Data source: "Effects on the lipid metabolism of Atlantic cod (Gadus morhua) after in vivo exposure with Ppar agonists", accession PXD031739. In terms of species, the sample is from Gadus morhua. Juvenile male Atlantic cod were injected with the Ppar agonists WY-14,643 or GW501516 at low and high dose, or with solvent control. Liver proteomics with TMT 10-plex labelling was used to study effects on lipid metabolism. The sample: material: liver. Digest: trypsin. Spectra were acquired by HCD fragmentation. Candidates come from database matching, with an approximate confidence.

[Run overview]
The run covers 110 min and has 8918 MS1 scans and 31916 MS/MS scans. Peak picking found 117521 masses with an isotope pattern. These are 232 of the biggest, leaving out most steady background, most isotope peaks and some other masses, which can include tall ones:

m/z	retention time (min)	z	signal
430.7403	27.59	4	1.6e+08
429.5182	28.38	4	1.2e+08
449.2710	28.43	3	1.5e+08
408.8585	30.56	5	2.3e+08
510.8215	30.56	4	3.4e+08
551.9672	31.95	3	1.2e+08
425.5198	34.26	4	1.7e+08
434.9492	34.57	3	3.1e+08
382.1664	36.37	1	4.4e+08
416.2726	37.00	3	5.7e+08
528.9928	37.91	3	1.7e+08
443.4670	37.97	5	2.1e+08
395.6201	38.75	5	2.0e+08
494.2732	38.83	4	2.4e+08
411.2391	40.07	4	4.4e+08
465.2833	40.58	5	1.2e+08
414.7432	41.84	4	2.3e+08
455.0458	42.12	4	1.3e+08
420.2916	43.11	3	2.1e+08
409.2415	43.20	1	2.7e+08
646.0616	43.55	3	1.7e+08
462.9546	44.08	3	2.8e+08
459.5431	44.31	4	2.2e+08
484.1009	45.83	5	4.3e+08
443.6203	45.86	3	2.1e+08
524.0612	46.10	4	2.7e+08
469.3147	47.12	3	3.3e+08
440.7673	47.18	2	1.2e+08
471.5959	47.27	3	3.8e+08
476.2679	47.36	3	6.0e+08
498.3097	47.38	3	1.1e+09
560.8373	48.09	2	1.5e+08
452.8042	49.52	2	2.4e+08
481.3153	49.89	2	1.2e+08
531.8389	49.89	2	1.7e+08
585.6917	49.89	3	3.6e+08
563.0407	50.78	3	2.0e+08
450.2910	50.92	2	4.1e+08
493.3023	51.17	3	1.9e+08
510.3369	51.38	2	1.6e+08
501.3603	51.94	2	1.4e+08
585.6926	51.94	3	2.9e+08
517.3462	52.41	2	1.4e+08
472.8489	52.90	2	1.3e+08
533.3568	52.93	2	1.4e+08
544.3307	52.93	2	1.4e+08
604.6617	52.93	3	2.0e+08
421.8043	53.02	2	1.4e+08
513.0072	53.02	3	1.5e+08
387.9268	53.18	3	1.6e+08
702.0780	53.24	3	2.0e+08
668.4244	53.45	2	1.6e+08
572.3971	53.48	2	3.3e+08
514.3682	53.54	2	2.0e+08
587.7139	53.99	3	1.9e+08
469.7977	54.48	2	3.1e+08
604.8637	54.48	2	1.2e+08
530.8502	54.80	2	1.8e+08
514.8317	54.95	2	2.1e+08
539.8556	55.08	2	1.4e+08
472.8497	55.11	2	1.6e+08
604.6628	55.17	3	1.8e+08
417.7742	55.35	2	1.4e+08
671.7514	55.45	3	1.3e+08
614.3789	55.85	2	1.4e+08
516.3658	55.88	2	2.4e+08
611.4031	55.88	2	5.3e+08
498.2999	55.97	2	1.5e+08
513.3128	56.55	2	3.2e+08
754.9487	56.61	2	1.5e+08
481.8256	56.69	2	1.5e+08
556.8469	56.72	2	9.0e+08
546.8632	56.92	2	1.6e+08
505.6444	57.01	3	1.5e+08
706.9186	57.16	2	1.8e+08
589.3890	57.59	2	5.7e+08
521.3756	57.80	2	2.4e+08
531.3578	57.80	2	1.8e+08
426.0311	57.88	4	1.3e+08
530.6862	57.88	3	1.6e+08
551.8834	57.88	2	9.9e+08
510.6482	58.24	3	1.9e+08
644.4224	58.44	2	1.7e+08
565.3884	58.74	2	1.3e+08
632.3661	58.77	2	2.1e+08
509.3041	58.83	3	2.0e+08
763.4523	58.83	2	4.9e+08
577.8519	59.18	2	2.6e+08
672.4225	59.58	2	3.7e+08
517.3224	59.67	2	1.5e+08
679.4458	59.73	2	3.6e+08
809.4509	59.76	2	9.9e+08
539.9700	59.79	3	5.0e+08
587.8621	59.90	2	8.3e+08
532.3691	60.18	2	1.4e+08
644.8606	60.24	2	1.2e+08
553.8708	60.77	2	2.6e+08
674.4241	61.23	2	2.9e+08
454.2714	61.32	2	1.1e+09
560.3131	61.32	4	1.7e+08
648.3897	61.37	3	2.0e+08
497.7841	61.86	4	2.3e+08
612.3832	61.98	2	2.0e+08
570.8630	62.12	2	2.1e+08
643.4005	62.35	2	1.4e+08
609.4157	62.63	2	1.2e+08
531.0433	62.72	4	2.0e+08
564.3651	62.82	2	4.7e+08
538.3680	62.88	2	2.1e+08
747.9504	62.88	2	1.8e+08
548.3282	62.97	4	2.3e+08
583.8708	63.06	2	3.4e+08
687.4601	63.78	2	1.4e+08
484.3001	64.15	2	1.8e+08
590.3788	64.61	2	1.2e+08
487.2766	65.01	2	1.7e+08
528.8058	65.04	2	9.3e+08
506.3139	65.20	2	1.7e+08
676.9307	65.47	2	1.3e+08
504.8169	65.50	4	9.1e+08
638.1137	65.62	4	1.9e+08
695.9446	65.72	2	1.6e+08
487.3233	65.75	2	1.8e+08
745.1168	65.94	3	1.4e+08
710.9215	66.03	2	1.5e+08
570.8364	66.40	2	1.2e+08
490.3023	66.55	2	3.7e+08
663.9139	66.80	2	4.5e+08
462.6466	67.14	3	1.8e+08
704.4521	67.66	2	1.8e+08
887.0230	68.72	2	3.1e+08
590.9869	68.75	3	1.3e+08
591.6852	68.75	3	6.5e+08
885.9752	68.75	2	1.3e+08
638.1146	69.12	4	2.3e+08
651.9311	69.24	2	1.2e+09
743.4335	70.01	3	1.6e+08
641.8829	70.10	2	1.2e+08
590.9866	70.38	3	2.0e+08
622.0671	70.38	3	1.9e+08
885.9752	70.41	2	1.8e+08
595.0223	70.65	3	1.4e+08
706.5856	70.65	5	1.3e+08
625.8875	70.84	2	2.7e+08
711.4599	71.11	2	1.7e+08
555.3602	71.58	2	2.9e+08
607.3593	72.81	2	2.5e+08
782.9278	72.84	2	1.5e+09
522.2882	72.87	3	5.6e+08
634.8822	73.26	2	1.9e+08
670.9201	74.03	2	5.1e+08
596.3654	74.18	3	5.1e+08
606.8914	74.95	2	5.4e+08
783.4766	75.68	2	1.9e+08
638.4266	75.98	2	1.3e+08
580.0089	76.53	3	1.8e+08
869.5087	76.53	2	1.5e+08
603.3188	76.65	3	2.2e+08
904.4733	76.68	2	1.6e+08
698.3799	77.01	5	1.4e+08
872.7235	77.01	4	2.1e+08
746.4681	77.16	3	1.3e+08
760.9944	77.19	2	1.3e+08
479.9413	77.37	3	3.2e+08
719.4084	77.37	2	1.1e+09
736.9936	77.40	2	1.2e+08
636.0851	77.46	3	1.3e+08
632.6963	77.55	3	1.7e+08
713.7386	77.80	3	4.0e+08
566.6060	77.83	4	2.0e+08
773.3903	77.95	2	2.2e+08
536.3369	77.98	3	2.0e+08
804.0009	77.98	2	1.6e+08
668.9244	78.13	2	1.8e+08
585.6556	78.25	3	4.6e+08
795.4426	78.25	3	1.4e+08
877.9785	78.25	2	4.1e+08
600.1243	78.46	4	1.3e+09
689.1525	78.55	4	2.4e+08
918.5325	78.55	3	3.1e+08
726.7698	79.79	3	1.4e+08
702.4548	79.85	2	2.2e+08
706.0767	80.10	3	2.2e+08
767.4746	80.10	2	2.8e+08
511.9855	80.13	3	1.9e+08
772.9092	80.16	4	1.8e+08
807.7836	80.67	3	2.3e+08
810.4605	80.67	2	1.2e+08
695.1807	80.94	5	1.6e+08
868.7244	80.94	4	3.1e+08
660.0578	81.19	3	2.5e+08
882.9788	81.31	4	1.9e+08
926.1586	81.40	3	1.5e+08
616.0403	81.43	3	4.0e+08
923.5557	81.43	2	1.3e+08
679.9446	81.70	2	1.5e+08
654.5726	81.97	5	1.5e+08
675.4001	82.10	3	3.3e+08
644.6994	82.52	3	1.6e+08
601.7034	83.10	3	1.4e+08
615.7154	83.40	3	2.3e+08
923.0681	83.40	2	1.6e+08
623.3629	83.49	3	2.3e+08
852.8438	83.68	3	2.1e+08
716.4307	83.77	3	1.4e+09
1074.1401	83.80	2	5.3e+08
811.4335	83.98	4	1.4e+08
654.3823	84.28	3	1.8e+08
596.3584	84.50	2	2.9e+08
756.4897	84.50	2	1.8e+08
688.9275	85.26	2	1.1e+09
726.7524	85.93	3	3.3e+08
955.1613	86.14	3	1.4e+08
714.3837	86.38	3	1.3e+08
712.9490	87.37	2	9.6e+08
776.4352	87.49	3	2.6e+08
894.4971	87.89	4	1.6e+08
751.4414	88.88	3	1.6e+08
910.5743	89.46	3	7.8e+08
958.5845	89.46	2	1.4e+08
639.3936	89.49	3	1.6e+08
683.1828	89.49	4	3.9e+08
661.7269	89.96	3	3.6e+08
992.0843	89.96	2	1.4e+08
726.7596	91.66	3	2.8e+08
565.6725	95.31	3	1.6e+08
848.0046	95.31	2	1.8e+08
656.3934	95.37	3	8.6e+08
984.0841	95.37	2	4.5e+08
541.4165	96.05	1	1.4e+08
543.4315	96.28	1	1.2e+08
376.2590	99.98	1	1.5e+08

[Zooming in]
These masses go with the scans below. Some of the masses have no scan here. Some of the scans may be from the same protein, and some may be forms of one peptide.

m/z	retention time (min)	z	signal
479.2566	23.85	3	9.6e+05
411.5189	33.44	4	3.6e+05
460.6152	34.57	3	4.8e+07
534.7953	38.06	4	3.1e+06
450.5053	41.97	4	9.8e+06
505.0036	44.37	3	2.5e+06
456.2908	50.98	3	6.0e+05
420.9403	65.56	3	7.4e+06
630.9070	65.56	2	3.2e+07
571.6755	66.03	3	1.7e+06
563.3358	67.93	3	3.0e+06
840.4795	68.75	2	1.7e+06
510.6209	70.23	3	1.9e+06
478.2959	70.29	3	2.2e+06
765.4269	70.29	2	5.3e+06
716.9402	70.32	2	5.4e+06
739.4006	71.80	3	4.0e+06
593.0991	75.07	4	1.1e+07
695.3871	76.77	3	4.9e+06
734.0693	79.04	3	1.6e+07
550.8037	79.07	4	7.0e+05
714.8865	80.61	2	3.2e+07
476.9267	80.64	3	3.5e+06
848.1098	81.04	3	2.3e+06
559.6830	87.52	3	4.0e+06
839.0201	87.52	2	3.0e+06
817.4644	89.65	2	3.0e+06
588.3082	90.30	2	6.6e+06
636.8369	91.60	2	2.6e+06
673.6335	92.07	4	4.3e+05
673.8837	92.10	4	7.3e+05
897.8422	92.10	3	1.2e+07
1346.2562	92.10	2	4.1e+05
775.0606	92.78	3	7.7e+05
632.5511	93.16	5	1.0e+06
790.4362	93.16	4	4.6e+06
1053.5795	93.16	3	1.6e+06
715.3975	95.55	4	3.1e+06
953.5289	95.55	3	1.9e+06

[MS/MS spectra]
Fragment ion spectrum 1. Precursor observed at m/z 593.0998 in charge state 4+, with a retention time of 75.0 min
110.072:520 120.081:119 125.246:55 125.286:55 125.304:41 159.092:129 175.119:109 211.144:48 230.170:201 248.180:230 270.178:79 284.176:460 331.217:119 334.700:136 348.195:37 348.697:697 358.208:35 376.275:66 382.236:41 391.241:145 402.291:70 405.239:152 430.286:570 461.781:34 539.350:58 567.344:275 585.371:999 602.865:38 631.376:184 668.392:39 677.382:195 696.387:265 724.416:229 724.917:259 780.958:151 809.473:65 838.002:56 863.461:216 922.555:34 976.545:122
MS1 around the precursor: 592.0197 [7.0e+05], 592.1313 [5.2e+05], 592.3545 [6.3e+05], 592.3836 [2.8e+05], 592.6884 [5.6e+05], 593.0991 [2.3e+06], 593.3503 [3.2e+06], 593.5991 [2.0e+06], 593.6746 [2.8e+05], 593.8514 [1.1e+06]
First choice: [+229.1629]-TVHEILWGFK[+229.1629]DPLLSR [confident, 99%]
From: Scavenger receptor class B, member 2a (scarb2a, A0A8C5A0T8)
Peak labels:
ion	m/z
imm(H)	110.072
imm(F)	120.081
imm(W)	159.092
y1	175.119
internal PL	211.144
tag ion	230.170
b3^2	284.176
b1	331.217
b4^2	348.697
y3-NH3	358.208
a2	402.291
b5^2	405.239
b2	430.286
b6^2	461.781
a3	539.350
b3	567.344
y5	585.371
y8^2	602.865
y9^2	631.376
a4	668.392
internal GFK[+229.1629]D	677.382
b4	696.387
y10^2	724.416
y10^2+i	724.917
y11^2	780.958
b5	809.473
b6	922.555

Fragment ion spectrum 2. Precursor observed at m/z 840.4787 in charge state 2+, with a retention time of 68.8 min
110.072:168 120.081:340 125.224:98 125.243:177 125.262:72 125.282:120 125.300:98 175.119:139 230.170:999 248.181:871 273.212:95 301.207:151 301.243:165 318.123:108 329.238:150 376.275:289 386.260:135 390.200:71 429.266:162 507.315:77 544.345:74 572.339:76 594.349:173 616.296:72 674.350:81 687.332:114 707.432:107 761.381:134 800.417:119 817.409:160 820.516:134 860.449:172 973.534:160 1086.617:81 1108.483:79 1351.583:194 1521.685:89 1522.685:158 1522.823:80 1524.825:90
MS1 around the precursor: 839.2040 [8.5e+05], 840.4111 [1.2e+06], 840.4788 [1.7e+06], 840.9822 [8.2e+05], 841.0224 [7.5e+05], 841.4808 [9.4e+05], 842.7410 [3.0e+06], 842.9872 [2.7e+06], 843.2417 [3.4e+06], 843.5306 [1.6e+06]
First choice: [+229.1629]-AQMNSVLLSMK[+229.1629] [probable, 90%]
From: Charged multivesicular body protein 3 (CHMP3, A0A8C5B2B0)
Peak labels:
ion	m/z
tag ion	230.170
a1	273.212
b1	301.207
y1	376.275
b2	429.266
y2	507.315
y3	594.349
b4	674.350
y4	707.432
b5	761.381
y5	820.516
b6	860.449
b7	973.534
b8	1086.617

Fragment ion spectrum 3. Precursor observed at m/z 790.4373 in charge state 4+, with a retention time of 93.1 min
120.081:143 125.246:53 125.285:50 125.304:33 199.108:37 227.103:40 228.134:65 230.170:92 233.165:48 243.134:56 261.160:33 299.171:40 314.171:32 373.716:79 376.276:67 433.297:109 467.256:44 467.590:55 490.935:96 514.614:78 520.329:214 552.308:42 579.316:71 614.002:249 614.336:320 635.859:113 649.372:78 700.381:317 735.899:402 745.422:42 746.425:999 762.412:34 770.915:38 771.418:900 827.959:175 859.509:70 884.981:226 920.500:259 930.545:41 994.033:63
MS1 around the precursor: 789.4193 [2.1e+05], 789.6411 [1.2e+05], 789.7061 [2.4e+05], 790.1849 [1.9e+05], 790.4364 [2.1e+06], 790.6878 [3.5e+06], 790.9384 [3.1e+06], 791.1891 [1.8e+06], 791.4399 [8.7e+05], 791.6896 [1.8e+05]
First choice: [+229.1629]-SGRPFPSGAAIEAAINAFIEALPESGK[+229.1629] [confident, 99%]
From: 2-oxo-4-hydroxy-4-carboxy-5-ureidoimidazoline decarboxylase (urad, A0A8C4ZLI1)
Peak labels:
ion	m/z
imm(F)	120.081
internal PE-CO	199.108
internal PE	227.103
internal IN	228.134
tag ion	230.170
internal FI-CO	233.165
internal IE	243.134
internal FI	261.160
internal AIN	299.171
internal AIE	314.171
y5^2	373.716
y1	376.276
y2	433.297
y3	520.329
b10^2	579.316
b11^2	635.859
y4	649.372
b12^2	700.381
b13^2	735.899
y5	746.425
b14-H2O^2	762.412
b14^2	771.418
b15^2	827.959
y6	859.509
b16^2	884.981
b17^2	920.500
y7	930.545
b18^2	994.033

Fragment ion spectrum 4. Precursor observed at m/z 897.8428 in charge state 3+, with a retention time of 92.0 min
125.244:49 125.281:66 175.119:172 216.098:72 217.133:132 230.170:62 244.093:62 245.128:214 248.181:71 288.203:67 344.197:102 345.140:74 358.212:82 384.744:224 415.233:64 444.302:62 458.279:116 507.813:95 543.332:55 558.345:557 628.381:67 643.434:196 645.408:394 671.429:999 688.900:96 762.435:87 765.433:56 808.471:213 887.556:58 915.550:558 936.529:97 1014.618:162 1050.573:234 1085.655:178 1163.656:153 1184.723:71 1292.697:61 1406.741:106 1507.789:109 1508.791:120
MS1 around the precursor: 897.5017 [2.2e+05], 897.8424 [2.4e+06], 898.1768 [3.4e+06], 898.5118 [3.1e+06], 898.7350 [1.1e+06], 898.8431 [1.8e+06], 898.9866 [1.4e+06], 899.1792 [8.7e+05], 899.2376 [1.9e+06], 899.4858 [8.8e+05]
First choice: [+229.1629]-TINIPFVAVTNELNQYPFLLR [confident, 99%]
From: Scavenger receptor class B, member 2a (scarb2a, A0A8C5A0T8)
Peak labels:
ion	m/z
y1	175.119
internal TN	216.098
internal PF-CO	217.133
tag ion	230.170
internal NE	244.093
internal PF	245.128
y2	288.203
internal PFV	344.197
internal TNE	345.140
internal IPF	358.212
internal PFVA	415.233
b2	444.302
b3	558.345
y5-NH3	628.381
a4	643.434
y5	645.408
b4	671.429
y6	808.471
a6	887.556
b6	915.550
y7	936.529
b7	1014.618
y8	1050.573
b8	1085.655
y9	1163.656
b9	1184.723
y10	1292.697
y11	1406.741
y12	1507.789
y12+i	1508.791

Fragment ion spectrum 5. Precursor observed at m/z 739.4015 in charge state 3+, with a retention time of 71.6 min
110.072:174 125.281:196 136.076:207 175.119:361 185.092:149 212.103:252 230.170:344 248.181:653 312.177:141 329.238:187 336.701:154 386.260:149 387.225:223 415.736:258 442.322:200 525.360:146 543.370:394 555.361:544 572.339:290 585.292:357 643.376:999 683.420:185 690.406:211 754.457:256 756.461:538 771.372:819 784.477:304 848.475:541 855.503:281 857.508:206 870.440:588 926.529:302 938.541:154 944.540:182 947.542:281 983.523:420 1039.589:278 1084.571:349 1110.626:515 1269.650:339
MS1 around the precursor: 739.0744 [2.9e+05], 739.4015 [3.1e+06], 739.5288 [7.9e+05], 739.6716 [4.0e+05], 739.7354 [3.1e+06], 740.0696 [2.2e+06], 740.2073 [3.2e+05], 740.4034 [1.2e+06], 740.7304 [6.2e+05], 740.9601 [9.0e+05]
First choice: [+229.1629]-VLTM[+15.9949]TGVGQTLVWC[+57.0215]LHR [confident, 99%]
From: GTP cyclohydrolase 1 feedback regulatory protein (A0A8C5FCI4)
Peak labels:
ion	m/z
imm(H)	110.072
y1	175.119
tag ion	230.170
y2	312.177
b1	329.238
b2	442.322
b3-H2O	525.360
b3	543.370
y4	585.292
b4	690.406
y5	771.372
b6-CH4SO	784.477
b6	848.475
y6	870.440
b7	947.542
y7	983.523
y8	1084.571
y10	1269.650

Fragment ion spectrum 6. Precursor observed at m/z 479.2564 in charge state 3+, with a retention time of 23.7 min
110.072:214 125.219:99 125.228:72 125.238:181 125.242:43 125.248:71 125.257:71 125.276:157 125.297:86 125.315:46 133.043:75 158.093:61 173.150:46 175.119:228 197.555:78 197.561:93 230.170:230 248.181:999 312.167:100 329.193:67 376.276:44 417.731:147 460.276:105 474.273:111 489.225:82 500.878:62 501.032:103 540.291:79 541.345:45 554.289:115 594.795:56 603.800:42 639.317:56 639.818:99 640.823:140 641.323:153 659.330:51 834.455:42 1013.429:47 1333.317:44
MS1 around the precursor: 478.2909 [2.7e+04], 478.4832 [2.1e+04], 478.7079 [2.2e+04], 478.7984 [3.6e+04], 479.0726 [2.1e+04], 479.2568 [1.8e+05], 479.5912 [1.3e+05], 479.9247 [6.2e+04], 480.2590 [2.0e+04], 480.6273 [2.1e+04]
First choice: no peptide assigned

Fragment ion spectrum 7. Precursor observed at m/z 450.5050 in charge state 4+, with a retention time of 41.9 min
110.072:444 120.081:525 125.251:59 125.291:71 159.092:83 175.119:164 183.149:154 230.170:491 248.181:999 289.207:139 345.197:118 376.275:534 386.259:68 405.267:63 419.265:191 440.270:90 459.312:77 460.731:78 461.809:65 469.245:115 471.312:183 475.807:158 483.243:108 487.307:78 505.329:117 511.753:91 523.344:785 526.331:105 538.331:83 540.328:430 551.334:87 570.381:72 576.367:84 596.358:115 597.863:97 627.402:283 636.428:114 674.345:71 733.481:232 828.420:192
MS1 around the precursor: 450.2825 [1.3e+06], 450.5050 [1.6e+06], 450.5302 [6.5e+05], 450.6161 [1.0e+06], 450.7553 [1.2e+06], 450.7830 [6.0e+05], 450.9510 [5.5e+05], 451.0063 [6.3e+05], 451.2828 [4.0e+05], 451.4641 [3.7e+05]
First choice: not identified

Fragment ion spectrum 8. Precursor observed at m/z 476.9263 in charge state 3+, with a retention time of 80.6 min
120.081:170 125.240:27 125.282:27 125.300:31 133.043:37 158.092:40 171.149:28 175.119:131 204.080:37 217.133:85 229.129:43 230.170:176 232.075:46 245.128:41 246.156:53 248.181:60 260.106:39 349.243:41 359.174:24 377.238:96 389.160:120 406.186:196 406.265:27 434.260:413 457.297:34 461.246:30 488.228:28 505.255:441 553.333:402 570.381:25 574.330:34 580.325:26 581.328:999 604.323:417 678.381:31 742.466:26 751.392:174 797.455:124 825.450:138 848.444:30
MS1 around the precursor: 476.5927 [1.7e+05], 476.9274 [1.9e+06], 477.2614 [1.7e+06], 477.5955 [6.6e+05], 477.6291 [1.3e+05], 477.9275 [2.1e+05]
First choice: [+229.1629]-FGFPFVVC[+57.0215]AR [confident, 99%]
From: 2-oxo-4-hydroxy-4-carboxy-5-ureidoimidazoline decarboxylase (urad, A0A8C4ZLI1)
Peak labels:
ion	m/z
imm(F)	120.081
imm(C(cam))	133.043
y1-NH3	158.092
y1	175.119
internal C[+57.0215]A-CO	204.080
internal FP-CO	217.133
y2-NH3	229.129
tag ion	230.170
internal C[+57.0215]A	232.075
internal FP	245.128
y2	246.156
internal VC[+57.0215]	260.106
a1	349.243
internal VVC[+57.0215]	359.174
b1	377.238
y3-NH3	389.160
y3	406.186
a2	406.265
b2	434.260
y4-NH3	488.228
y4	505.255
a3	553.333
b3	581.328
y5	604.323
b4	678.381
y6	751.392
a5	797.455
b5	825.450
y7	848.444

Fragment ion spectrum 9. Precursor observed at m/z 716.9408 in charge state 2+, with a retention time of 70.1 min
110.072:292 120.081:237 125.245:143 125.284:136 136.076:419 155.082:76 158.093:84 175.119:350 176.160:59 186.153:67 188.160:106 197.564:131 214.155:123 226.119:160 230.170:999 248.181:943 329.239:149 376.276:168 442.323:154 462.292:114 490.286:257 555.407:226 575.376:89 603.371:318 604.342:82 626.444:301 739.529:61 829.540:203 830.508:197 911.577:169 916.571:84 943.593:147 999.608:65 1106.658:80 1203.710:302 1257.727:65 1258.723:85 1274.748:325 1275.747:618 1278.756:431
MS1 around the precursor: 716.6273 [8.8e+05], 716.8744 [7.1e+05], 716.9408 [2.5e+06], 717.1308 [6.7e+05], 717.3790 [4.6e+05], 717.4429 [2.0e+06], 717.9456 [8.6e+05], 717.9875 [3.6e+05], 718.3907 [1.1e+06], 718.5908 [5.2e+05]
First choice: [+229.1629]-PYILISTQIR [confident, 99%]
From: GTP cyclohydrolase 1 feedback regulatory protein (A0A8C5FCI4)
Peak labels:
ion	m/z
imm(Y)	136.076
y1-NH3	158.093
y1	175.119
tag ion	230.170
a2	462.292
b2	490.286
a3	575.376
b3	603.371
y5	604.342
b5	829.540
y7	830.508
b6	916.571
y8	943.593
b7-H2O	999.608
y9	1106.658

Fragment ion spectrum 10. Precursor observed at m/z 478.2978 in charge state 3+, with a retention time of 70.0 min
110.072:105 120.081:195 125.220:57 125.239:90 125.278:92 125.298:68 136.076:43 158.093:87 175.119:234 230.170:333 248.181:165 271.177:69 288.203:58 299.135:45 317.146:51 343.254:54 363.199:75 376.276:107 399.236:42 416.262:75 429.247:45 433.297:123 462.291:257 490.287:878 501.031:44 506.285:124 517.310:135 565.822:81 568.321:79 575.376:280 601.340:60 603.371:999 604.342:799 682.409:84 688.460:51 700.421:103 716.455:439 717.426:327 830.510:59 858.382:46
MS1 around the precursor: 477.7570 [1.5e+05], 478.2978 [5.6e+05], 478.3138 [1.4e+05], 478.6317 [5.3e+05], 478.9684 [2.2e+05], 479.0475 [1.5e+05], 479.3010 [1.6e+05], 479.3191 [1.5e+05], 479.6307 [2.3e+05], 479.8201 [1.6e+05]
Same neutral mass as scan 9, in a different charge state and at about the same time. Recurring here: that scan's b2, b3, y1, y5 and y7.
First choice: [+229.1629]-PYILISTQIR [confident, 99%]
From: GTP cyclohydrolase 1 feedback regulatory protein (A0A8C5FCI4)
Peak labels:
ion	m/z
imm(Y)	136.076
y1-NH3	158.093
y1	175.119
tag ion	230.170
y2-NH3	271.177
y2	288.203
internal STQ-H2O	299.135
internal STQ	317.146
y3-NH3	399.236
y3	416.262
a2	462.291
b2	490.287
y4	517.310
a3	575.376
b3	603.371
y5	604.342
a4	688.460
b4	716.455
y6	717.426
y7	830.510

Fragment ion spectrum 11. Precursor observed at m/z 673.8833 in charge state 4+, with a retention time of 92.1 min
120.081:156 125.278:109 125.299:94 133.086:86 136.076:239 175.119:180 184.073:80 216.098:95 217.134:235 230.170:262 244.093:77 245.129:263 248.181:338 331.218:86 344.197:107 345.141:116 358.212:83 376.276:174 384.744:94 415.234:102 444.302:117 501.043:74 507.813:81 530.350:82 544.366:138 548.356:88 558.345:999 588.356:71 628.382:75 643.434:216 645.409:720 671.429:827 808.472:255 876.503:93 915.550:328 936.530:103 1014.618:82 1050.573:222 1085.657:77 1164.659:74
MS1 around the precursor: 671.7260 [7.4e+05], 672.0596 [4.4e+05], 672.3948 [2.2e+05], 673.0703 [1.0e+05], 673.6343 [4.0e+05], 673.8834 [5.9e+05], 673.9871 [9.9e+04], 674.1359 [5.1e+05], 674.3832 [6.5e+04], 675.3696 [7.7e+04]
First choice: [+229.1629]-TINIPFVAVTNELNQYPFLLR with an M+1 precursor [confident, 98%]
From: Scavenger receptor class B, member 2a (scarb2a, A0A8C5A0T8)
Peak labels:
ion	m/z
imm(F)	120.081
imm(Y)	136.076
y1	175.119
internal TN	216.098
internal PF-CO	217.134
tag ion	230.170
internal NE	244.093
internal PF	245.129
b1	331.218
internal PFV	344.197
internal TNE	345.141
internal IPF	358.212
internal PFVA	415.234
b2	444.302
a3	530.350
y4	548.356
b3	558.345
y5-NH3	628.382
a4	643.434
y5	645.409
b4	671.429
y6	808.472
b6	915.550
y7	936.530
b7	1014.618
y8	1050.573
b8	1085.657

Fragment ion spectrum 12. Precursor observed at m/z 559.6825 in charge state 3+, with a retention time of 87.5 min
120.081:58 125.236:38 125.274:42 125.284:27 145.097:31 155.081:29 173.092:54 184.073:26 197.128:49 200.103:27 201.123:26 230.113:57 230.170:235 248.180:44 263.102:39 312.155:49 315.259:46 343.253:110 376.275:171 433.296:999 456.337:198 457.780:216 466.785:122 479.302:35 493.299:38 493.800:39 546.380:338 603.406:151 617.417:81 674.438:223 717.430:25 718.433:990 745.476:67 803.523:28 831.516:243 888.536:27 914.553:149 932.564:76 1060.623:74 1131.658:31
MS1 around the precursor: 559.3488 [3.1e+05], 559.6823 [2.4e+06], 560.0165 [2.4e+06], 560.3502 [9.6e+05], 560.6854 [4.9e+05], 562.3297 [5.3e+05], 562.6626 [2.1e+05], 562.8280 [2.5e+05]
First choice: [+229.1629]-ILFDITAGALGK[+229.1629] [confident, 99%]
From: Charged multivesicular body protein 3 (CHMP3, A0A8C5B2B0)
Peak labels:
ion	m/z
imm(F)	120.081
internal TA-CO	145.097
internal TA-H2O	155.081
internal TA	173.092
internal AGA	200.103
internal TAG	230.113
tag ion	230.170
internal FD	263.102
a1	315.259
b1	343.253
y1	376.275
y2	433.296
b2	456.337
y3	546.380
b3	603.406
y4	617.417
y5	674.438
b4	718.433
y6	745.476
a5	803.523
b5	831.516
b6-H2O	914.553
b6	932.564
b8	1060.623
b9	1131.658

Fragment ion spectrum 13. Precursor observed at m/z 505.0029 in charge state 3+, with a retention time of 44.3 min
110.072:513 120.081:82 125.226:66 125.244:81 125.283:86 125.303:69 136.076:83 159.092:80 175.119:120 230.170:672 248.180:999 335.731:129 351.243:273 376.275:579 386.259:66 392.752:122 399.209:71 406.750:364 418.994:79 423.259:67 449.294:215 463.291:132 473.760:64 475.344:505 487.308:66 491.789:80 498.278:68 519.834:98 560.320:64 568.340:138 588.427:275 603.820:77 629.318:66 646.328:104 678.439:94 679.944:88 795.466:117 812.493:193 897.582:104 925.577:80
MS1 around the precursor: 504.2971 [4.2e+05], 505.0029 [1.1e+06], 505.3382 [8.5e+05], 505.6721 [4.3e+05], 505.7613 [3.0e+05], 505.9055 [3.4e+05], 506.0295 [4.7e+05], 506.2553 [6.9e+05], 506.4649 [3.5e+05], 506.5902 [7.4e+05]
First choice: [+229.1629]-RAQLNIIVK[+229.1629] [confident, 98%]
From: Scavenger receptor class B, member 2a (scarb2a, A0A8C5A0T8)
Peak labels:
ion	m/z
tag ion	230.170
y1	376.275
b5^2	406.750
b6^2	463.291
y2	475.344
b7^2	519.834
b3-NH3	568.340
y3	588.427
b5-NH3	795.466
b5	812.493
a6	897.582
b6	925.577

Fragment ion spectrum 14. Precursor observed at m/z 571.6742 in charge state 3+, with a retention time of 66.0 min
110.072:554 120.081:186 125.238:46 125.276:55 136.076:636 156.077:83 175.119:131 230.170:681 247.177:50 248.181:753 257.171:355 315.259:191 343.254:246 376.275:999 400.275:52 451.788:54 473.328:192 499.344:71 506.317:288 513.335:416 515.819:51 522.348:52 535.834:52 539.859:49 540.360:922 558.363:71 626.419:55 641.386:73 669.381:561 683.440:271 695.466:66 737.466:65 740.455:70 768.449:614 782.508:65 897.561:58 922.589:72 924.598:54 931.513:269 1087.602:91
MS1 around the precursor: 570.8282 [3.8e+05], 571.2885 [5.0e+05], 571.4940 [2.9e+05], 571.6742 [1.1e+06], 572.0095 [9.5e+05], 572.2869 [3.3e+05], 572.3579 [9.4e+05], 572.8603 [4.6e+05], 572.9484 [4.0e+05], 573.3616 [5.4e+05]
First choice: [+229.1629]-IYYVYVGLHK[+229.1629] [confident, 99%]
From: trypsin (Q2VWB8)
Peak labels:
ion	m/z
imm(H)	110.072
imm(Y)	136.076
tag ion	230.170
y2^2	257.171
a1	315.259
b1	343.254
y1	376.275
b2	506.317
y2	513.335
y3	626.419
a3	641.386
b3	669.381
y4	683.440
a4	740.455
b4	768.449
y5	782.508
b5	931.513
b7	1087.602

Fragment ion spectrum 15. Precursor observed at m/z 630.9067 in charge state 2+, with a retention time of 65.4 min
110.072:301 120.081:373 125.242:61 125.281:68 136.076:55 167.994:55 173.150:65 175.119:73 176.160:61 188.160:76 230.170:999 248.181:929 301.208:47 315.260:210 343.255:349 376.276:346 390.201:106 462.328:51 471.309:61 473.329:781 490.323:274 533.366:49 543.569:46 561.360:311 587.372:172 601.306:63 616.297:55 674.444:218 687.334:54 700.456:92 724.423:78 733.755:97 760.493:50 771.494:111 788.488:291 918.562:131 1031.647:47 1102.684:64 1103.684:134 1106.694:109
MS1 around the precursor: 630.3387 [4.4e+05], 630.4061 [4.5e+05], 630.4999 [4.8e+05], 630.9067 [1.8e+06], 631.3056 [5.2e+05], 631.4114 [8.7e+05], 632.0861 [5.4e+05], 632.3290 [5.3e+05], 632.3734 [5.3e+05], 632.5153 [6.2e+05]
First choice: [+229.1629]-LFALNPK[+229.1629] [confident, 99%]
From: Scavenger receptor class B, member 2a (scarb2a, A0A8C5A0T8)
Peak labels:
ion	m/z
imm(F)	120.081
tag ion	230.170
a1	315.260
b1	343.255
y1	376.276
a2	462.328
y2	473.329
b2	490.323
a3	533.366
b3	561.360
y3	587.372
b4	674.444
y4	700.456
a5	760.493
y5	771.494
b5	788.488
y6	918.562

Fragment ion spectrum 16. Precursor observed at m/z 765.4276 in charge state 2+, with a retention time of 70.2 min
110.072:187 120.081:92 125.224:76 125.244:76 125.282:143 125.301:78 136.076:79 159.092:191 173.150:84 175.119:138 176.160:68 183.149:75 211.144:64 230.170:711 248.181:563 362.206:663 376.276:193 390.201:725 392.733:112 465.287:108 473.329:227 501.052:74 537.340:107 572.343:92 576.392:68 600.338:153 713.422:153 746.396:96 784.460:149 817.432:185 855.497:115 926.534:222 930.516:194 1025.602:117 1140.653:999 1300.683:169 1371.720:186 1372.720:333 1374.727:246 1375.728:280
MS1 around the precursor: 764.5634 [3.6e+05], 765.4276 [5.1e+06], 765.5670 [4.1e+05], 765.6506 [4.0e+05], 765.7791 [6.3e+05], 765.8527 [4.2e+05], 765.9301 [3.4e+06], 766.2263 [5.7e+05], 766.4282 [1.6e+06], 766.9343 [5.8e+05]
First choice: [+229.1629]-C[+57.0215]PIIAAAVWSGR [confident, 99%]
From: 2-oxo-4-hydroxy-4-carboxy-5-ureidoimidazoline decarboxylase (urad, A0A8C4ZLI1)
Peak labels:
ion	m/z
imm(W)	159.092
y1	175.119
internal PI-CO	183.149
internal PI	211.144
tag ion	230.170
a1	362.206
b1	390.201
internal PIIAAA	537.340
a3	572.343
b3	600.338
b4	713.422
y7	746.396
b5	784.460
y8	817.432
b6	855.497
b7	926.534
y9	930.516
b8	1025.602
y11	1140.653

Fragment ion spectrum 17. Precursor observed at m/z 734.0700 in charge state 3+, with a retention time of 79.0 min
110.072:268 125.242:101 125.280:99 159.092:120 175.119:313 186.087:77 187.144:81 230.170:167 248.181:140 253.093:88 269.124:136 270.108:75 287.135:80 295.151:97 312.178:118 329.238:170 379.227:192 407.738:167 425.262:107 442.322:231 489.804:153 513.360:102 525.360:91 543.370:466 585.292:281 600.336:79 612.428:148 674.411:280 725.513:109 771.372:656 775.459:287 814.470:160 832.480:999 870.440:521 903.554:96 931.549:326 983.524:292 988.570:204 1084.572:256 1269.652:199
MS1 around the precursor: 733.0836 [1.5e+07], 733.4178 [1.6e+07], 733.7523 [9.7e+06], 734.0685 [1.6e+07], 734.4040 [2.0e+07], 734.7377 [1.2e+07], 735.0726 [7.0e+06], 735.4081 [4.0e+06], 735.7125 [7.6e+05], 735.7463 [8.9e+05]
Relative to scan 5, this peptide measures about 15.99 Da lighter. Shared peaks include scan 5's y1, y2, y4, y5, y6, y7, y8 and y10. Moved by the same mass: that scan's b4 to 674.411, b6 to 832.480, b7 to 931.549.
First choice: [+229.1629]-VLTMTGVGQTLVWC[+57.0215]LHR [confident, 99%]
From: GTP cyclohydrolase 1 feedback regulatory protein (A0A8C5FCI4)
Peak labels:
ion	m/z
imm(H)	110.072
imm(W)	159.092
y1	175.119
internal GQ	186.087
tag ion	230.170
internal GQT-H2O	269.124
internal GQT	287.135
y2-NH3	295.151
y2	312.178
b1	329.238
y3	425.262
b2	442.322
b3-H2O	525.360
b3	543.370
y4	585.292
b4	674.411
y5	771.372
b5	775.459
b6-H2O	814.470
b6	832.480
y6	870.440
a7	903.554
b7	931.549
y7	983.524
b8	988.570
y8	1084.572
y10	1269.652

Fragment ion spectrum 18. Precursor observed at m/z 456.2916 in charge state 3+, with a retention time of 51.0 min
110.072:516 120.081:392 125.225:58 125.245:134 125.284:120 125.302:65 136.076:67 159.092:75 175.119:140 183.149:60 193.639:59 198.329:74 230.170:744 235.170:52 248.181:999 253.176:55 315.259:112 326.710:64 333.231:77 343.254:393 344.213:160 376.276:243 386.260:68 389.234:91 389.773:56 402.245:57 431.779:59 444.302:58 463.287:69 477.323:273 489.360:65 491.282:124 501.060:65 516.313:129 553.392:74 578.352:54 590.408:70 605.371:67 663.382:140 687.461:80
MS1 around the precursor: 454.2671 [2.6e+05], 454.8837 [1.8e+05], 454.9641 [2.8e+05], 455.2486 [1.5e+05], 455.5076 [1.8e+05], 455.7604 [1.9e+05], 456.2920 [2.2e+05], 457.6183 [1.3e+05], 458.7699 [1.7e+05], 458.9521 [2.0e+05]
First choice: [+229.1629]-RFFPITK[+229.1629] [confident, 99%]
From: Translation initiation factor eIF2B subunit epsilon (eif2b5, A0A8C5A0Q6)
Peak labels:
ion	m/z
imm(F)	120.081
b1^2	193.639
tag ion	230.170
y1	376.276
b4^2	389.234
y2	477.323
b2-NH3	516.313
y3	590.408
b3-NH3	663.382
y4	687.461

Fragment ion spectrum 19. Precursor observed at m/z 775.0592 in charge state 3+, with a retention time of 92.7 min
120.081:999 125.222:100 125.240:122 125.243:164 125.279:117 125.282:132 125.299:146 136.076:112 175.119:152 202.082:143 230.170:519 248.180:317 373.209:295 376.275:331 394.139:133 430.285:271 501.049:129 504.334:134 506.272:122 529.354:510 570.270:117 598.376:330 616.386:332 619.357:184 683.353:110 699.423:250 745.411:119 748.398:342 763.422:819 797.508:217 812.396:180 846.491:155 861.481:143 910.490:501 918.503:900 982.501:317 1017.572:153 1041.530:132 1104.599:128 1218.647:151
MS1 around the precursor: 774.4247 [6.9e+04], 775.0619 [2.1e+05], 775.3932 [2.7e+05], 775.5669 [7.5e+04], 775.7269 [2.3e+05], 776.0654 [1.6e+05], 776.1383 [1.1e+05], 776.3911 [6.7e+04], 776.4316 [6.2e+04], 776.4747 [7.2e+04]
First choice: [+229.1629]-SLVSM[+15.9949]FMNSVGIELFM[+15.9949]TR [confident, 99%]
From: Scavenger receptor class B, member 2a (scarb2a, A0A8C5A0T8)
Peak labels:
ion	m/z
imm(F)	120.081
y1	175.119
internal NS	202.082
tag ion	230.170
b2	430.285
y4-CH4SO	506.272
b3	529.354
y4	570.270
b4-H2O	598.376
b4	616.386
y5-CH4SO	619.357
y5	683.353
b5-CH4SO	699.423
b5-H2O	745.411
y6-CH4SO	748.398
b5	763.422
y6	812.396
b6-CH4SO	846.491
y7-CH4SO	861.481
b6	910.490
y8-CH4SO	918.503
y8	982.501
y9-CH4SO	1017.572
b7	1041.530
y10-CH4SO	1104.599
y11-CH4SO	1218.647

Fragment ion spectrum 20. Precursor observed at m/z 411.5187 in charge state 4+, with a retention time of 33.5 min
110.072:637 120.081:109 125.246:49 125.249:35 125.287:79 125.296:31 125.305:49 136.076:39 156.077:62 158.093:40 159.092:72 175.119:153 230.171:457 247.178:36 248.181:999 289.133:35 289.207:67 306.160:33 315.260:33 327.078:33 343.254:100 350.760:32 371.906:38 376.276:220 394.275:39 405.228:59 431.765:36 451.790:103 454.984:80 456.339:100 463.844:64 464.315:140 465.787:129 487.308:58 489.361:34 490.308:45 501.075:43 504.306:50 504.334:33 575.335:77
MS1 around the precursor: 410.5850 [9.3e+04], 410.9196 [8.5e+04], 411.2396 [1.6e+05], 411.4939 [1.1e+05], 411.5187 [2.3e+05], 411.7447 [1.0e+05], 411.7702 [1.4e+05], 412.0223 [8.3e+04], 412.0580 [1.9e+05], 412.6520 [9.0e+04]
First choice: not identified

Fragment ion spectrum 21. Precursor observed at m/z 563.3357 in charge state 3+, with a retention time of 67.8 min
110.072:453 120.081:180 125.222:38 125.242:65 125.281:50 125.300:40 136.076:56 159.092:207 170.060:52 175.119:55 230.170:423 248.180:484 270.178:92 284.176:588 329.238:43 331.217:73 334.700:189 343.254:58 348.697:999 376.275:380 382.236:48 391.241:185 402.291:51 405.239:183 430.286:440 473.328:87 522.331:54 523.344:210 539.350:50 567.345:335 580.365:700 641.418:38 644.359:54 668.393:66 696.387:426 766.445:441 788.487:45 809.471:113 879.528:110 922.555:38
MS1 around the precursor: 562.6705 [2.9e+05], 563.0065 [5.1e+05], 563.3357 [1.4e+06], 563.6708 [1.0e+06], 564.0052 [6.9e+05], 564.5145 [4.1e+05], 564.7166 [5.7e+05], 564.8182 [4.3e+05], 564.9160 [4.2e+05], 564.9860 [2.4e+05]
Compared with scan 1, the neutral mass is about 681.38 Da lighter. The peaks in common include scan 1's b2, b3, b3^2, b4, b4^2, b5, b5^2 and b6.
First choice: [+229.1629]-TVHEILWGFK[+229.1629] [confident, 99%]
From: Scavenger receptor class B, member 2a (scarb2a, A0A8C5A0T8)
Peak labels:
ion	m/z
imm(H)	110.072
imm(F)	120.081
imm(W)	159.092
tag ion	230.170
b3^2	284.176
b1	331.217
b4^2	348.697
y1	376.275
a2	402.291
b5^2	405.239
b2	430.286
y2	523.344
a3	539.350
b3	567.345
y3	580.365
a4	668.393
b4	696.387
y4	766.445
b5	809.471
y5	879.528
b6	922.555

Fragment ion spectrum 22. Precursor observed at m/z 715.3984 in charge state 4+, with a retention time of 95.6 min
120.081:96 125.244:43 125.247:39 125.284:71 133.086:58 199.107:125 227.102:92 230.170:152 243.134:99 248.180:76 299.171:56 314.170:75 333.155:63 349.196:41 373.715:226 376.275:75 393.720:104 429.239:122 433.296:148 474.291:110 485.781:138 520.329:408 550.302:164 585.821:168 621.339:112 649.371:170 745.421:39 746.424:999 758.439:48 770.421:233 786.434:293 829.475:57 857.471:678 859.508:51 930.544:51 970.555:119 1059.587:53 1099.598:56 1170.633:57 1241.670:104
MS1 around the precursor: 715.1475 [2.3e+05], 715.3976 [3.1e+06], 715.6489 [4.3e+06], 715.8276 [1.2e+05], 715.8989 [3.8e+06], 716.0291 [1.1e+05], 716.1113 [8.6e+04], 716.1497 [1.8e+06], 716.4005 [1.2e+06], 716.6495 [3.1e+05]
Relative to scan 3, this peptide measures about 300.16 Da lighter. The peaks in common include scan 3's y1, y2, y3, y4, y5, y5^2, y6 and y7.
First choice: [+229.1629]-PFPSGAAIEAAINAFIEALPESGK[+229.1629] [confident, 99%]
From: 2-oxo-4-hydroxy-4-carboxy-5-ureidoimidazoline decarboxylase (urad, A0A8C4ZLI1)
Peak labels:
ion	m/z
imm(F)	120.081
internal PE-CO	199.107
internal PE	227.102
tag ion	230.170
internal IE	243.134
internal AIN	299.171
internal AIE	314.170
internal NAF	333.155
y5^2	373.715
y1	376.275
y2	433.296
b2	474.291
y3	520.329
y4	649.371
y5	746.424
a6	758.439
b6	786.434
a7	829.475
b7	857.471
y6	859.508
y7	930.544
b8	970.555
y8	1059.587
b9	1099.598
b10	1170.633
b11	1241.670

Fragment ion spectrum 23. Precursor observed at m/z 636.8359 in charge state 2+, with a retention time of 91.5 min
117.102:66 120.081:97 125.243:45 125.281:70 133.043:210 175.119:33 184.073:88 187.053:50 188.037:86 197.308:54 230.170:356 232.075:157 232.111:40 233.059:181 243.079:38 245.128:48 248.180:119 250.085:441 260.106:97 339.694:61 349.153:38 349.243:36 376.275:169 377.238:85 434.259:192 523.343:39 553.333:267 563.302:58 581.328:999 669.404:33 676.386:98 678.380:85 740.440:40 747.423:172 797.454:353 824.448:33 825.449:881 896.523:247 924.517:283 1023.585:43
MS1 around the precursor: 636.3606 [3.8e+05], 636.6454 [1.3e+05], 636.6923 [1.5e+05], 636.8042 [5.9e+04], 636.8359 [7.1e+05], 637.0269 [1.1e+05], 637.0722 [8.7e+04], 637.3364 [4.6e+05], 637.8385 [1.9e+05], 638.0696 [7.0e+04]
Relative to scan 8, the neutral mass is about 156.10 Da lighter. The peaks in common include that scan's b1, b2, b3, b4 and b5. Shifted by that mass: that scan's y3 to 250.085 (y2 here), y4 to 349.153 (y3 here).
First choice: [+229.1629]-FGFPFVVC[+57.0215]A [confident, 99%]
From: 2-oxo-4-hydroxy-4-carboxy-5-ureidoimidazoline decarboxylase (urad, A0A8C4ZLI1)
Peak labels:
ion	m/z
imm(F)	120.081
imm(C(cam))	133.043
tag ion	230.170
y2-H2O	232.075
internal VC[+57.0215]-CO	232.111
internal FP	245.128
y2	250.085
internal VC[+57.0215]	260.106
y3	349.153
a1	349.243
b1	377.238
b2	434.259
a3	553.333
b3	581.328
b4	678.380
a5	797.454
b5	825.449
a6	896.523
b6	924.517
b7	1023.585

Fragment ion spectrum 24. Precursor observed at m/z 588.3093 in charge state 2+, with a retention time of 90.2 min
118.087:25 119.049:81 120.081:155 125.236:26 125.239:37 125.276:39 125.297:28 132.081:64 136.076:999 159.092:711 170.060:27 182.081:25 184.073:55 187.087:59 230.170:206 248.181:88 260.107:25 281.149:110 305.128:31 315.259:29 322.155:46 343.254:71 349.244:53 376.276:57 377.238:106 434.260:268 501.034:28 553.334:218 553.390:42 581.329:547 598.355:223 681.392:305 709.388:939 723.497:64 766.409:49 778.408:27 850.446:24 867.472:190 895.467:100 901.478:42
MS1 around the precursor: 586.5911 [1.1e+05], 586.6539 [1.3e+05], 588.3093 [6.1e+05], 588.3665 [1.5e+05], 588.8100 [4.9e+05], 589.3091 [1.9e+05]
First choice: [+229.1629]-FGFQWYV [likely, 80%]
From: NADH dehydrogenase [ubiquinone] 1 alpha subcomplex subunit 13 (NDUFA13, A0A8C4ZFJ1), if the peptide is right
Peak labels:
ion	m/z
y1	118.087
imm(F)	120.081
imm(Y)	136.076
imm(W)	159.092
tag ion	230.170
y2	281.149
a1	349.244
b1	377.238
b2	434.260
a3	553.334
b3	581.329
a4	681.392
b4	709.388
a5	867.472
b5	895.467

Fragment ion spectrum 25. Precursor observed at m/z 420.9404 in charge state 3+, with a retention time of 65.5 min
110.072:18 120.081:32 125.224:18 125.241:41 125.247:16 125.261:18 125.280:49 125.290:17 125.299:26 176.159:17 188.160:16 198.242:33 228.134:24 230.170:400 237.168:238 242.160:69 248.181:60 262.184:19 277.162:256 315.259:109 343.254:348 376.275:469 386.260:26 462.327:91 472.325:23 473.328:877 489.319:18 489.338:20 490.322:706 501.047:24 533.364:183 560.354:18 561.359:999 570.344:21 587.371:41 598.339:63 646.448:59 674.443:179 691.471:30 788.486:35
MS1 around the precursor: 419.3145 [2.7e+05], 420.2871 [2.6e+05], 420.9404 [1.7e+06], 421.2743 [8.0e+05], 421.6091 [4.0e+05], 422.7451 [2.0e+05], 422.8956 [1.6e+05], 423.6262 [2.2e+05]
Same neutral mass as scan 15, in a different charge state and at about the same time. Recurring here: scan 15's b1, b2, b3, b4, b5, y1, y2 and y3.
First choice: [+229.1629]-LFALNPK[+229.1629] [confident, 99%]
From: Scavenger receptor class B, member 2a (scarb2a, A0A8C5A0T8)
Peak labels:
ion	m/z
imm(F)	120.081
internal LN	228.134
tag ion	230.170
y2^2	237.168
a1	315.259
b1	343.254
y1	376.275
a2	462.327
y2	473.328
b2	490.322
a3	533.364
b3	561.359
y3-NH3	570.344
y3	587.371
a4	646.448
b4	674.443
b5	788.486

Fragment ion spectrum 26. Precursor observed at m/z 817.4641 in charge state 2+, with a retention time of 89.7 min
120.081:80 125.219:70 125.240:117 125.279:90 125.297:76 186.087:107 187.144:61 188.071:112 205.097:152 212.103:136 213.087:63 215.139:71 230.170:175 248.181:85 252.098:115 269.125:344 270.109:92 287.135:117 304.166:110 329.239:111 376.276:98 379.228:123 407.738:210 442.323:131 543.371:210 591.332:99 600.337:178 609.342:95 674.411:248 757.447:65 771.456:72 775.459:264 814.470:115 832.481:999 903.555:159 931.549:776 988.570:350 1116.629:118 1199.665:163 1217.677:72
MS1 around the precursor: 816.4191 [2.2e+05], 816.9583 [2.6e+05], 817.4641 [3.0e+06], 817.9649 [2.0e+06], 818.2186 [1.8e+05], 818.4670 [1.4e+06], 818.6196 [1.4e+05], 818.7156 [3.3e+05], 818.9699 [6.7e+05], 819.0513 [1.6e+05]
Compared with scan 17, this peptide measures about 566.27 Da lighter. The peaks in common include scan 17's b1, b2, b3, b4, b5, b6, b7 and b8. Shifted by that mass: that scan's y5 to 205.097 (y1 here), y6 to 304.166 (y2 here).
First choice: [+229.1629]-VLTMTGVGQTLVW [confident, 99%]
From: GTP cyclohydrolase 1 feedback regulatory protein (A0A8C5FCI4)
Peak labels:
ion	m/z
internal GQ	186.087
internal LT-CO	187.144
y1	205.097
internal LT	215.139
tag ion	230.170
internal GQT-H2O	269.125
internal GQT	287.135
y2	304.166
b1	329.239
b2	442.323
b3	543.371
b4	674.411
b5-H2O	757.447
b5	775.459
b6-H2O	814.470
b6	832.481
a7	903.555
b7	931.549
b8	988.570
b9	1116.629
b10-H2O	1199.665
b10	1217.677

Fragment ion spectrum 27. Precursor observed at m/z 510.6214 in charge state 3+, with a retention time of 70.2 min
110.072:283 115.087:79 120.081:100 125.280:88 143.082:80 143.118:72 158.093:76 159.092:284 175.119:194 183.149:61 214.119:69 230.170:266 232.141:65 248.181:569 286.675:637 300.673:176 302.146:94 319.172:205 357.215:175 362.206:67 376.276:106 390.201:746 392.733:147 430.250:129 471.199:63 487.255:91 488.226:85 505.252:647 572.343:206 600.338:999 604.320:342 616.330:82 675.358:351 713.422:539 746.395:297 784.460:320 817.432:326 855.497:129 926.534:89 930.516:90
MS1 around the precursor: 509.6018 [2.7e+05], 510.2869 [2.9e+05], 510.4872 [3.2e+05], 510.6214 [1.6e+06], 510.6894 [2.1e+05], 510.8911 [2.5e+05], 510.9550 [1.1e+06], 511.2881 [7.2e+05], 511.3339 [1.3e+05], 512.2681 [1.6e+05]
Same neutral mass as scan 16, at another charge and at about the same time. The peaks in common include scan 16's b4, b5, b6, b7, y1, y7, y8 and y9.
First choice: [+229.1629]-C[+57.0215]PIIAAAVWSGR [confident, 99%]
From: 2-oxo-4-hydroxy-4-carboxy-5-ureidoimidazoline decarboxylase (urad, A0A8C4ZLI1)
Peak labels:
ion	m/z
internal AA-CO	115.087
internal AA	143.082
y1-NH3	158.093
imm(W)	159.092
y1	175.119
internal AAA	214.119
tag ion	230.170
y2	232.141
y3-NH3	302.146
y3	319.172
a1	362.206
b1	390.201
b2	487.255
y4-NH3	488.226
y4	505.252
a3	572.343
b3	600.338
y5	604.320
y6	675.358
b4	713.422
y7	746.395
b5	784.460
y8	817.432
b6	855.497
b7	926.534
y9	930.516

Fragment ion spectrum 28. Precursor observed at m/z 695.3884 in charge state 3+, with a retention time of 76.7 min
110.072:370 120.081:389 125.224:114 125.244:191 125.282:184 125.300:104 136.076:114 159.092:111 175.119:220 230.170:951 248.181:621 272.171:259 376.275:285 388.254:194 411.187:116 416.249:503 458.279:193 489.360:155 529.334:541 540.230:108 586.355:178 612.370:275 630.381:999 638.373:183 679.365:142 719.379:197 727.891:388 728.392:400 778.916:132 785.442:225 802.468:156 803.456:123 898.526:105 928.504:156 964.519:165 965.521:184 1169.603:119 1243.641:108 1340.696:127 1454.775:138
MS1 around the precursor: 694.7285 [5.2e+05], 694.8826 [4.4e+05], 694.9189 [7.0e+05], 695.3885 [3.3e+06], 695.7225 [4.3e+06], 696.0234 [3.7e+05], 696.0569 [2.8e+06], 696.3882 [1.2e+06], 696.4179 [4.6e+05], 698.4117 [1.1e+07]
First choice: [+229.1629]-WITPPSEELFNLRPR [confident, 99%]
From: NADH dehydrogenase [ubiquinone] 1 alpha subcomplex subunit 13 (NDUFA13, A0A8C4ZFJ1)
Peak labels:
ion	m/z
imm(F)	120.081
imm(W)	159.092
y1	175.119
tag ion	230.170
y2	272.171
a1	388.254
internal PPSE	411.187
b1	416.249
y7^2	458.279
b2	529.334
internal PPSEE	540.230
b3-H2O	612.370
b3	630.381
y5-NH3	638.373
y11^2	679.365
y12-NH3^2	719.379
y12^2	727.891
y12^2+i	728.392
y6-NH3	785.442
y6	802.468
y7-NH3	898.526
b8	1169.603
y10-NH3	1243.641
y11-NH3	1340.696
y12	1454.775

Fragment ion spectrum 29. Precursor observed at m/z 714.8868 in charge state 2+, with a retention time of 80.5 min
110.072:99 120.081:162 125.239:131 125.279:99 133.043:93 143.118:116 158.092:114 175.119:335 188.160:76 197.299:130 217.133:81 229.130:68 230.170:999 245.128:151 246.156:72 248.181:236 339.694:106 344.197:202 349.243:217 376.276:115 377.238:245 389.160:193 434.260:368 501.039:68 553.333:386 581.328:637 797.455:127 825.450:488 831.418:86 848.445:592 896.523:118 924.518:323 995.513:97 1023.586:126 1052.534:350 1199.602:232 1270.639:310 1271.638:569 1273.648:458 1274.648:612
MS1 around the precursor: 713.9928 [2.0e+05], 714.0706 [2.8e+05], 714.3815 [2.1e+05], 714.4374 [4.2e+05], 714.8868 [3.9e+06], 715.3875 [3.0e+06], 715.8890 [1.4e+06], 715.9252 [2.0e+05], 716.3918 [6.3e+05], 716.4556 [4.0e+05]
The same neutral mass as scan 8, at another charge and at about the same time. Shared peaks include that scan's b1, b2, b3, b5, y1, y2 and y7.
First choice: [+229.1629]-FGFPFVVC[+57.0215]AR [confident, 99%]
From: 2-oxo-4-hydroxy-4-carboxy-5-ureidoimidazoline decarboxylase (urad, A0A8C4ZLI1)
Peak labels:
ion	m/z
imm(F)	120.081
imm(C(cam))	133.043
y1-NH3	158.092
y1	175.119
internal FP-CO	217.133
y2-NH3	229.130
tag ion	230.170
internal FP	245.128
y2	246.156
internal PFV	344.197
a1	349.243
b1	377.238
y3-NH3	389.160
b2	434.260
a3	553.333
b3	581.328
a5	797.455
b5	825.450
y7-NH3	831.418
y7	848.445
a6	896.523
b6	924.518
y8	995.513
b7	1023.586
y9	1052.534

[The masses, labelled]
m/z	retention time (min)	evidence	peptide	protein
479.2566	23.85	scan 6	no label	-
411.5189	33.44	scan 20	no label	-
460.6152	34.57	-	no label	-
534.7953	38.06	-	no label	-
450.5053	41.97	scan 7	no label	-
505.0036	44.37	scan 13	[+229.1629]-RAQLNIIVK[+229.1629]	scarb2a
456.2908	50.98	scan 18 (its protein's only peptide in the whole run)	[+229.1629]-RFFPITK[+229.1629]	eif2b5 (rests on one peptide)
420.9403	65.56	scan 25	[+229.1629]-LFALNPK[+229.1629]	scarb2a
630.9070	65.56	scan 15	[+229.1629]-LFALNPK[+229.1629]	scarb2a
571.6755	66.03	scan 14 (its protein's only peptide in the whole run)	[+229.1629]-IYYVYVGLHK[+229.1629]	trypsin (Q2VWB8) (rests on one peptide)
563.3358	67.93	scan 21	[+229.1629]-TVHEILWGFK[+229.1629]	scarb2a
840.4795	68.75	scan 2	[+229.1629]-AQMNSVLLSMK[+229.1629]	CHMP3
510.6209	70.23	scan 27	[+229.1629]-C[+57.0215]PIIAAAVWSGR	urad
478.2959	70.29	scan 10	[+229.1629]-PYILISTQIR	GTP cyclohydrolase 1 feedback regulatory protein (A0A8C5FCI4)
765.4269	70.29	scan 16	[+229.1629]-C[+57.0215]PIIAAAVWSGR	urad
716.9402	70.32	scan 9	[+229.1629]-PYILISTQIR	GTP cyclohydrolase 1 feedback regulatory protein (A0A8C5FCI4)
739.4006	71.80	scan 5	[+229.1629]-VLTM[+15.9949]TGVGQTLVWC[+57.0215]LHR	GTP cyclohydrolase 1 feedback regulatory protein (A0A8C5FCI4)
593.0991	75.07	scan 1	[+229.1629]-TVHEILWGFK[+229.1629]DPLLSR	scarb2a
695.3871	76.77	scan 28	[+229.1629]-WITPPSEELFNLRPR	NDUFA13
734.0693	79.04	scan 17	[+229.1629]-VLTMTGVGQTLVWC[+57.0215]LHR	GTP cyclohydrolase 1 feedback regulatory protein (A0A8C5FCI4)
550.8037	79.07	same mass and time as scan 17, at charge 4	[+229.1629]-VLTMTGVGQTLVWC[+57.0215]LHR	GTP cyclohydrolase 1 feedback regulatory protein (A0A8C5FCI4)
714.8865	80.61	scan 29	[+229.1629]-FGFPFVVC[+57.0215]AR	urad
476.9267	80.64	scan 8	[+229.1629]-FGFPFVVC[+57.0215]AR	urad
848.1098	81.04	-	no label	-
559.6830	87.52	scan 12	[+229.1629]-ILFDITAGALGK[+229.1629]	CHMP3
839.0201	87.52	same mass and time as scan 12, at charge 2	[+229.1629]-ILFDITAGALGK[+229.1629]	CHMP3
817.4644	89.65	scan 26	[+229.1629]-VLTMTGVGQTLVW	GTP cyclohydrolase 1 feedback regulatory protein (A0A8C5FCI4)
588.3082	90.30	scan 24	[+229.1629]-FGFQWYV (uncertain)	NDUFA13, if the peptide is right
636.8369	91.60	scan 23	[+229.1629]-FGFPFVVC[+57.0215]A	urad
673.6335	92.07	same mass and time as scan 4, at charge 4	[+229.1629]-TINIPFVAVTNELNQYPFLLR	scarb2a
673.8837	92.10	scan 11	[+229.1629]-TINIPFVAVTNELNQYPFLLR with an M+1 precursor	scarb2a
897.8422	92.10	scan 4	[+229.1629]-TINIPFVAVTNELNQYPFLLR	scarb2a
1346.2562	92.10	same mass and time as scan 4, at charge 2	[+229.1629]-TINIPFVAVTNELNQYPFLLR	scarb2a
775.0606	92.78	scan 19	[+229.1629]-SLVSM[+15.9949]FMNSVGIELFM[+15.9949]TR	scarb2a
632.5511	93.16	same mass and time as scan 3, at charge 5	[+229.1629]-SGRPFPSGAAIEAAINAFIEALPESGK[+229.1629]	urad
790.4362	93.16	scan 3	[+229.1629]-SGRPFPSGAAIEAAINAFIEALPESGK[+229.1629]	urad
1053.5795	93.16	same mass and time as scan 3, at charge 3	[+229.1629]-SGRPFPSGAAIEAAINAFIEALPESGK[+229.1629]	urad
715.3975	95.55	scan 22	[+229.1629]-PFPSGAAIEAAINAFIEALPESGK[+229.1629]	urad
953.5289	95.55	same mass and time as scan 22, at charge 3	[+229.1629]-PFPSGAAIEAAINAFIEALPESGK[+229.1629]	urad

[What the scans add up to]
- Scans 1, 4, 11, 13, 15, 19, 21 and 25: 6 peptides of Scavenger receptor class B, member 2a (scarb2a, A0A8C5A0T8). These scans cover residues 111-117, 137-191 and 389-397 of its 642 residues.
- Scans 2 and 12: 2 peptides of Charged multivesicular body protein 3 (CHMP3, A0A8C5B2B0). These scans cover residues 82-92 and 168-179 of its 220 residues.
- Scans 3, 8, 16, 22, 23, 27 and 29: 5 peptides of 2-oxo-4-hydroxy-4-carboxy-5-ureidoimidazoline decarboxylase (urad, A0A8C4ZLI1). These scans cover residues 25-60 and 115-124 of its 174 residues.
- Scans 5, 9, 10, 17 and 26: 3 peptides of GTP cyclohydrolase 1 feedback regulatory protein (A0A8C5FCI4). These scans cover residues 2-11 and 67-83 of its 86 residues.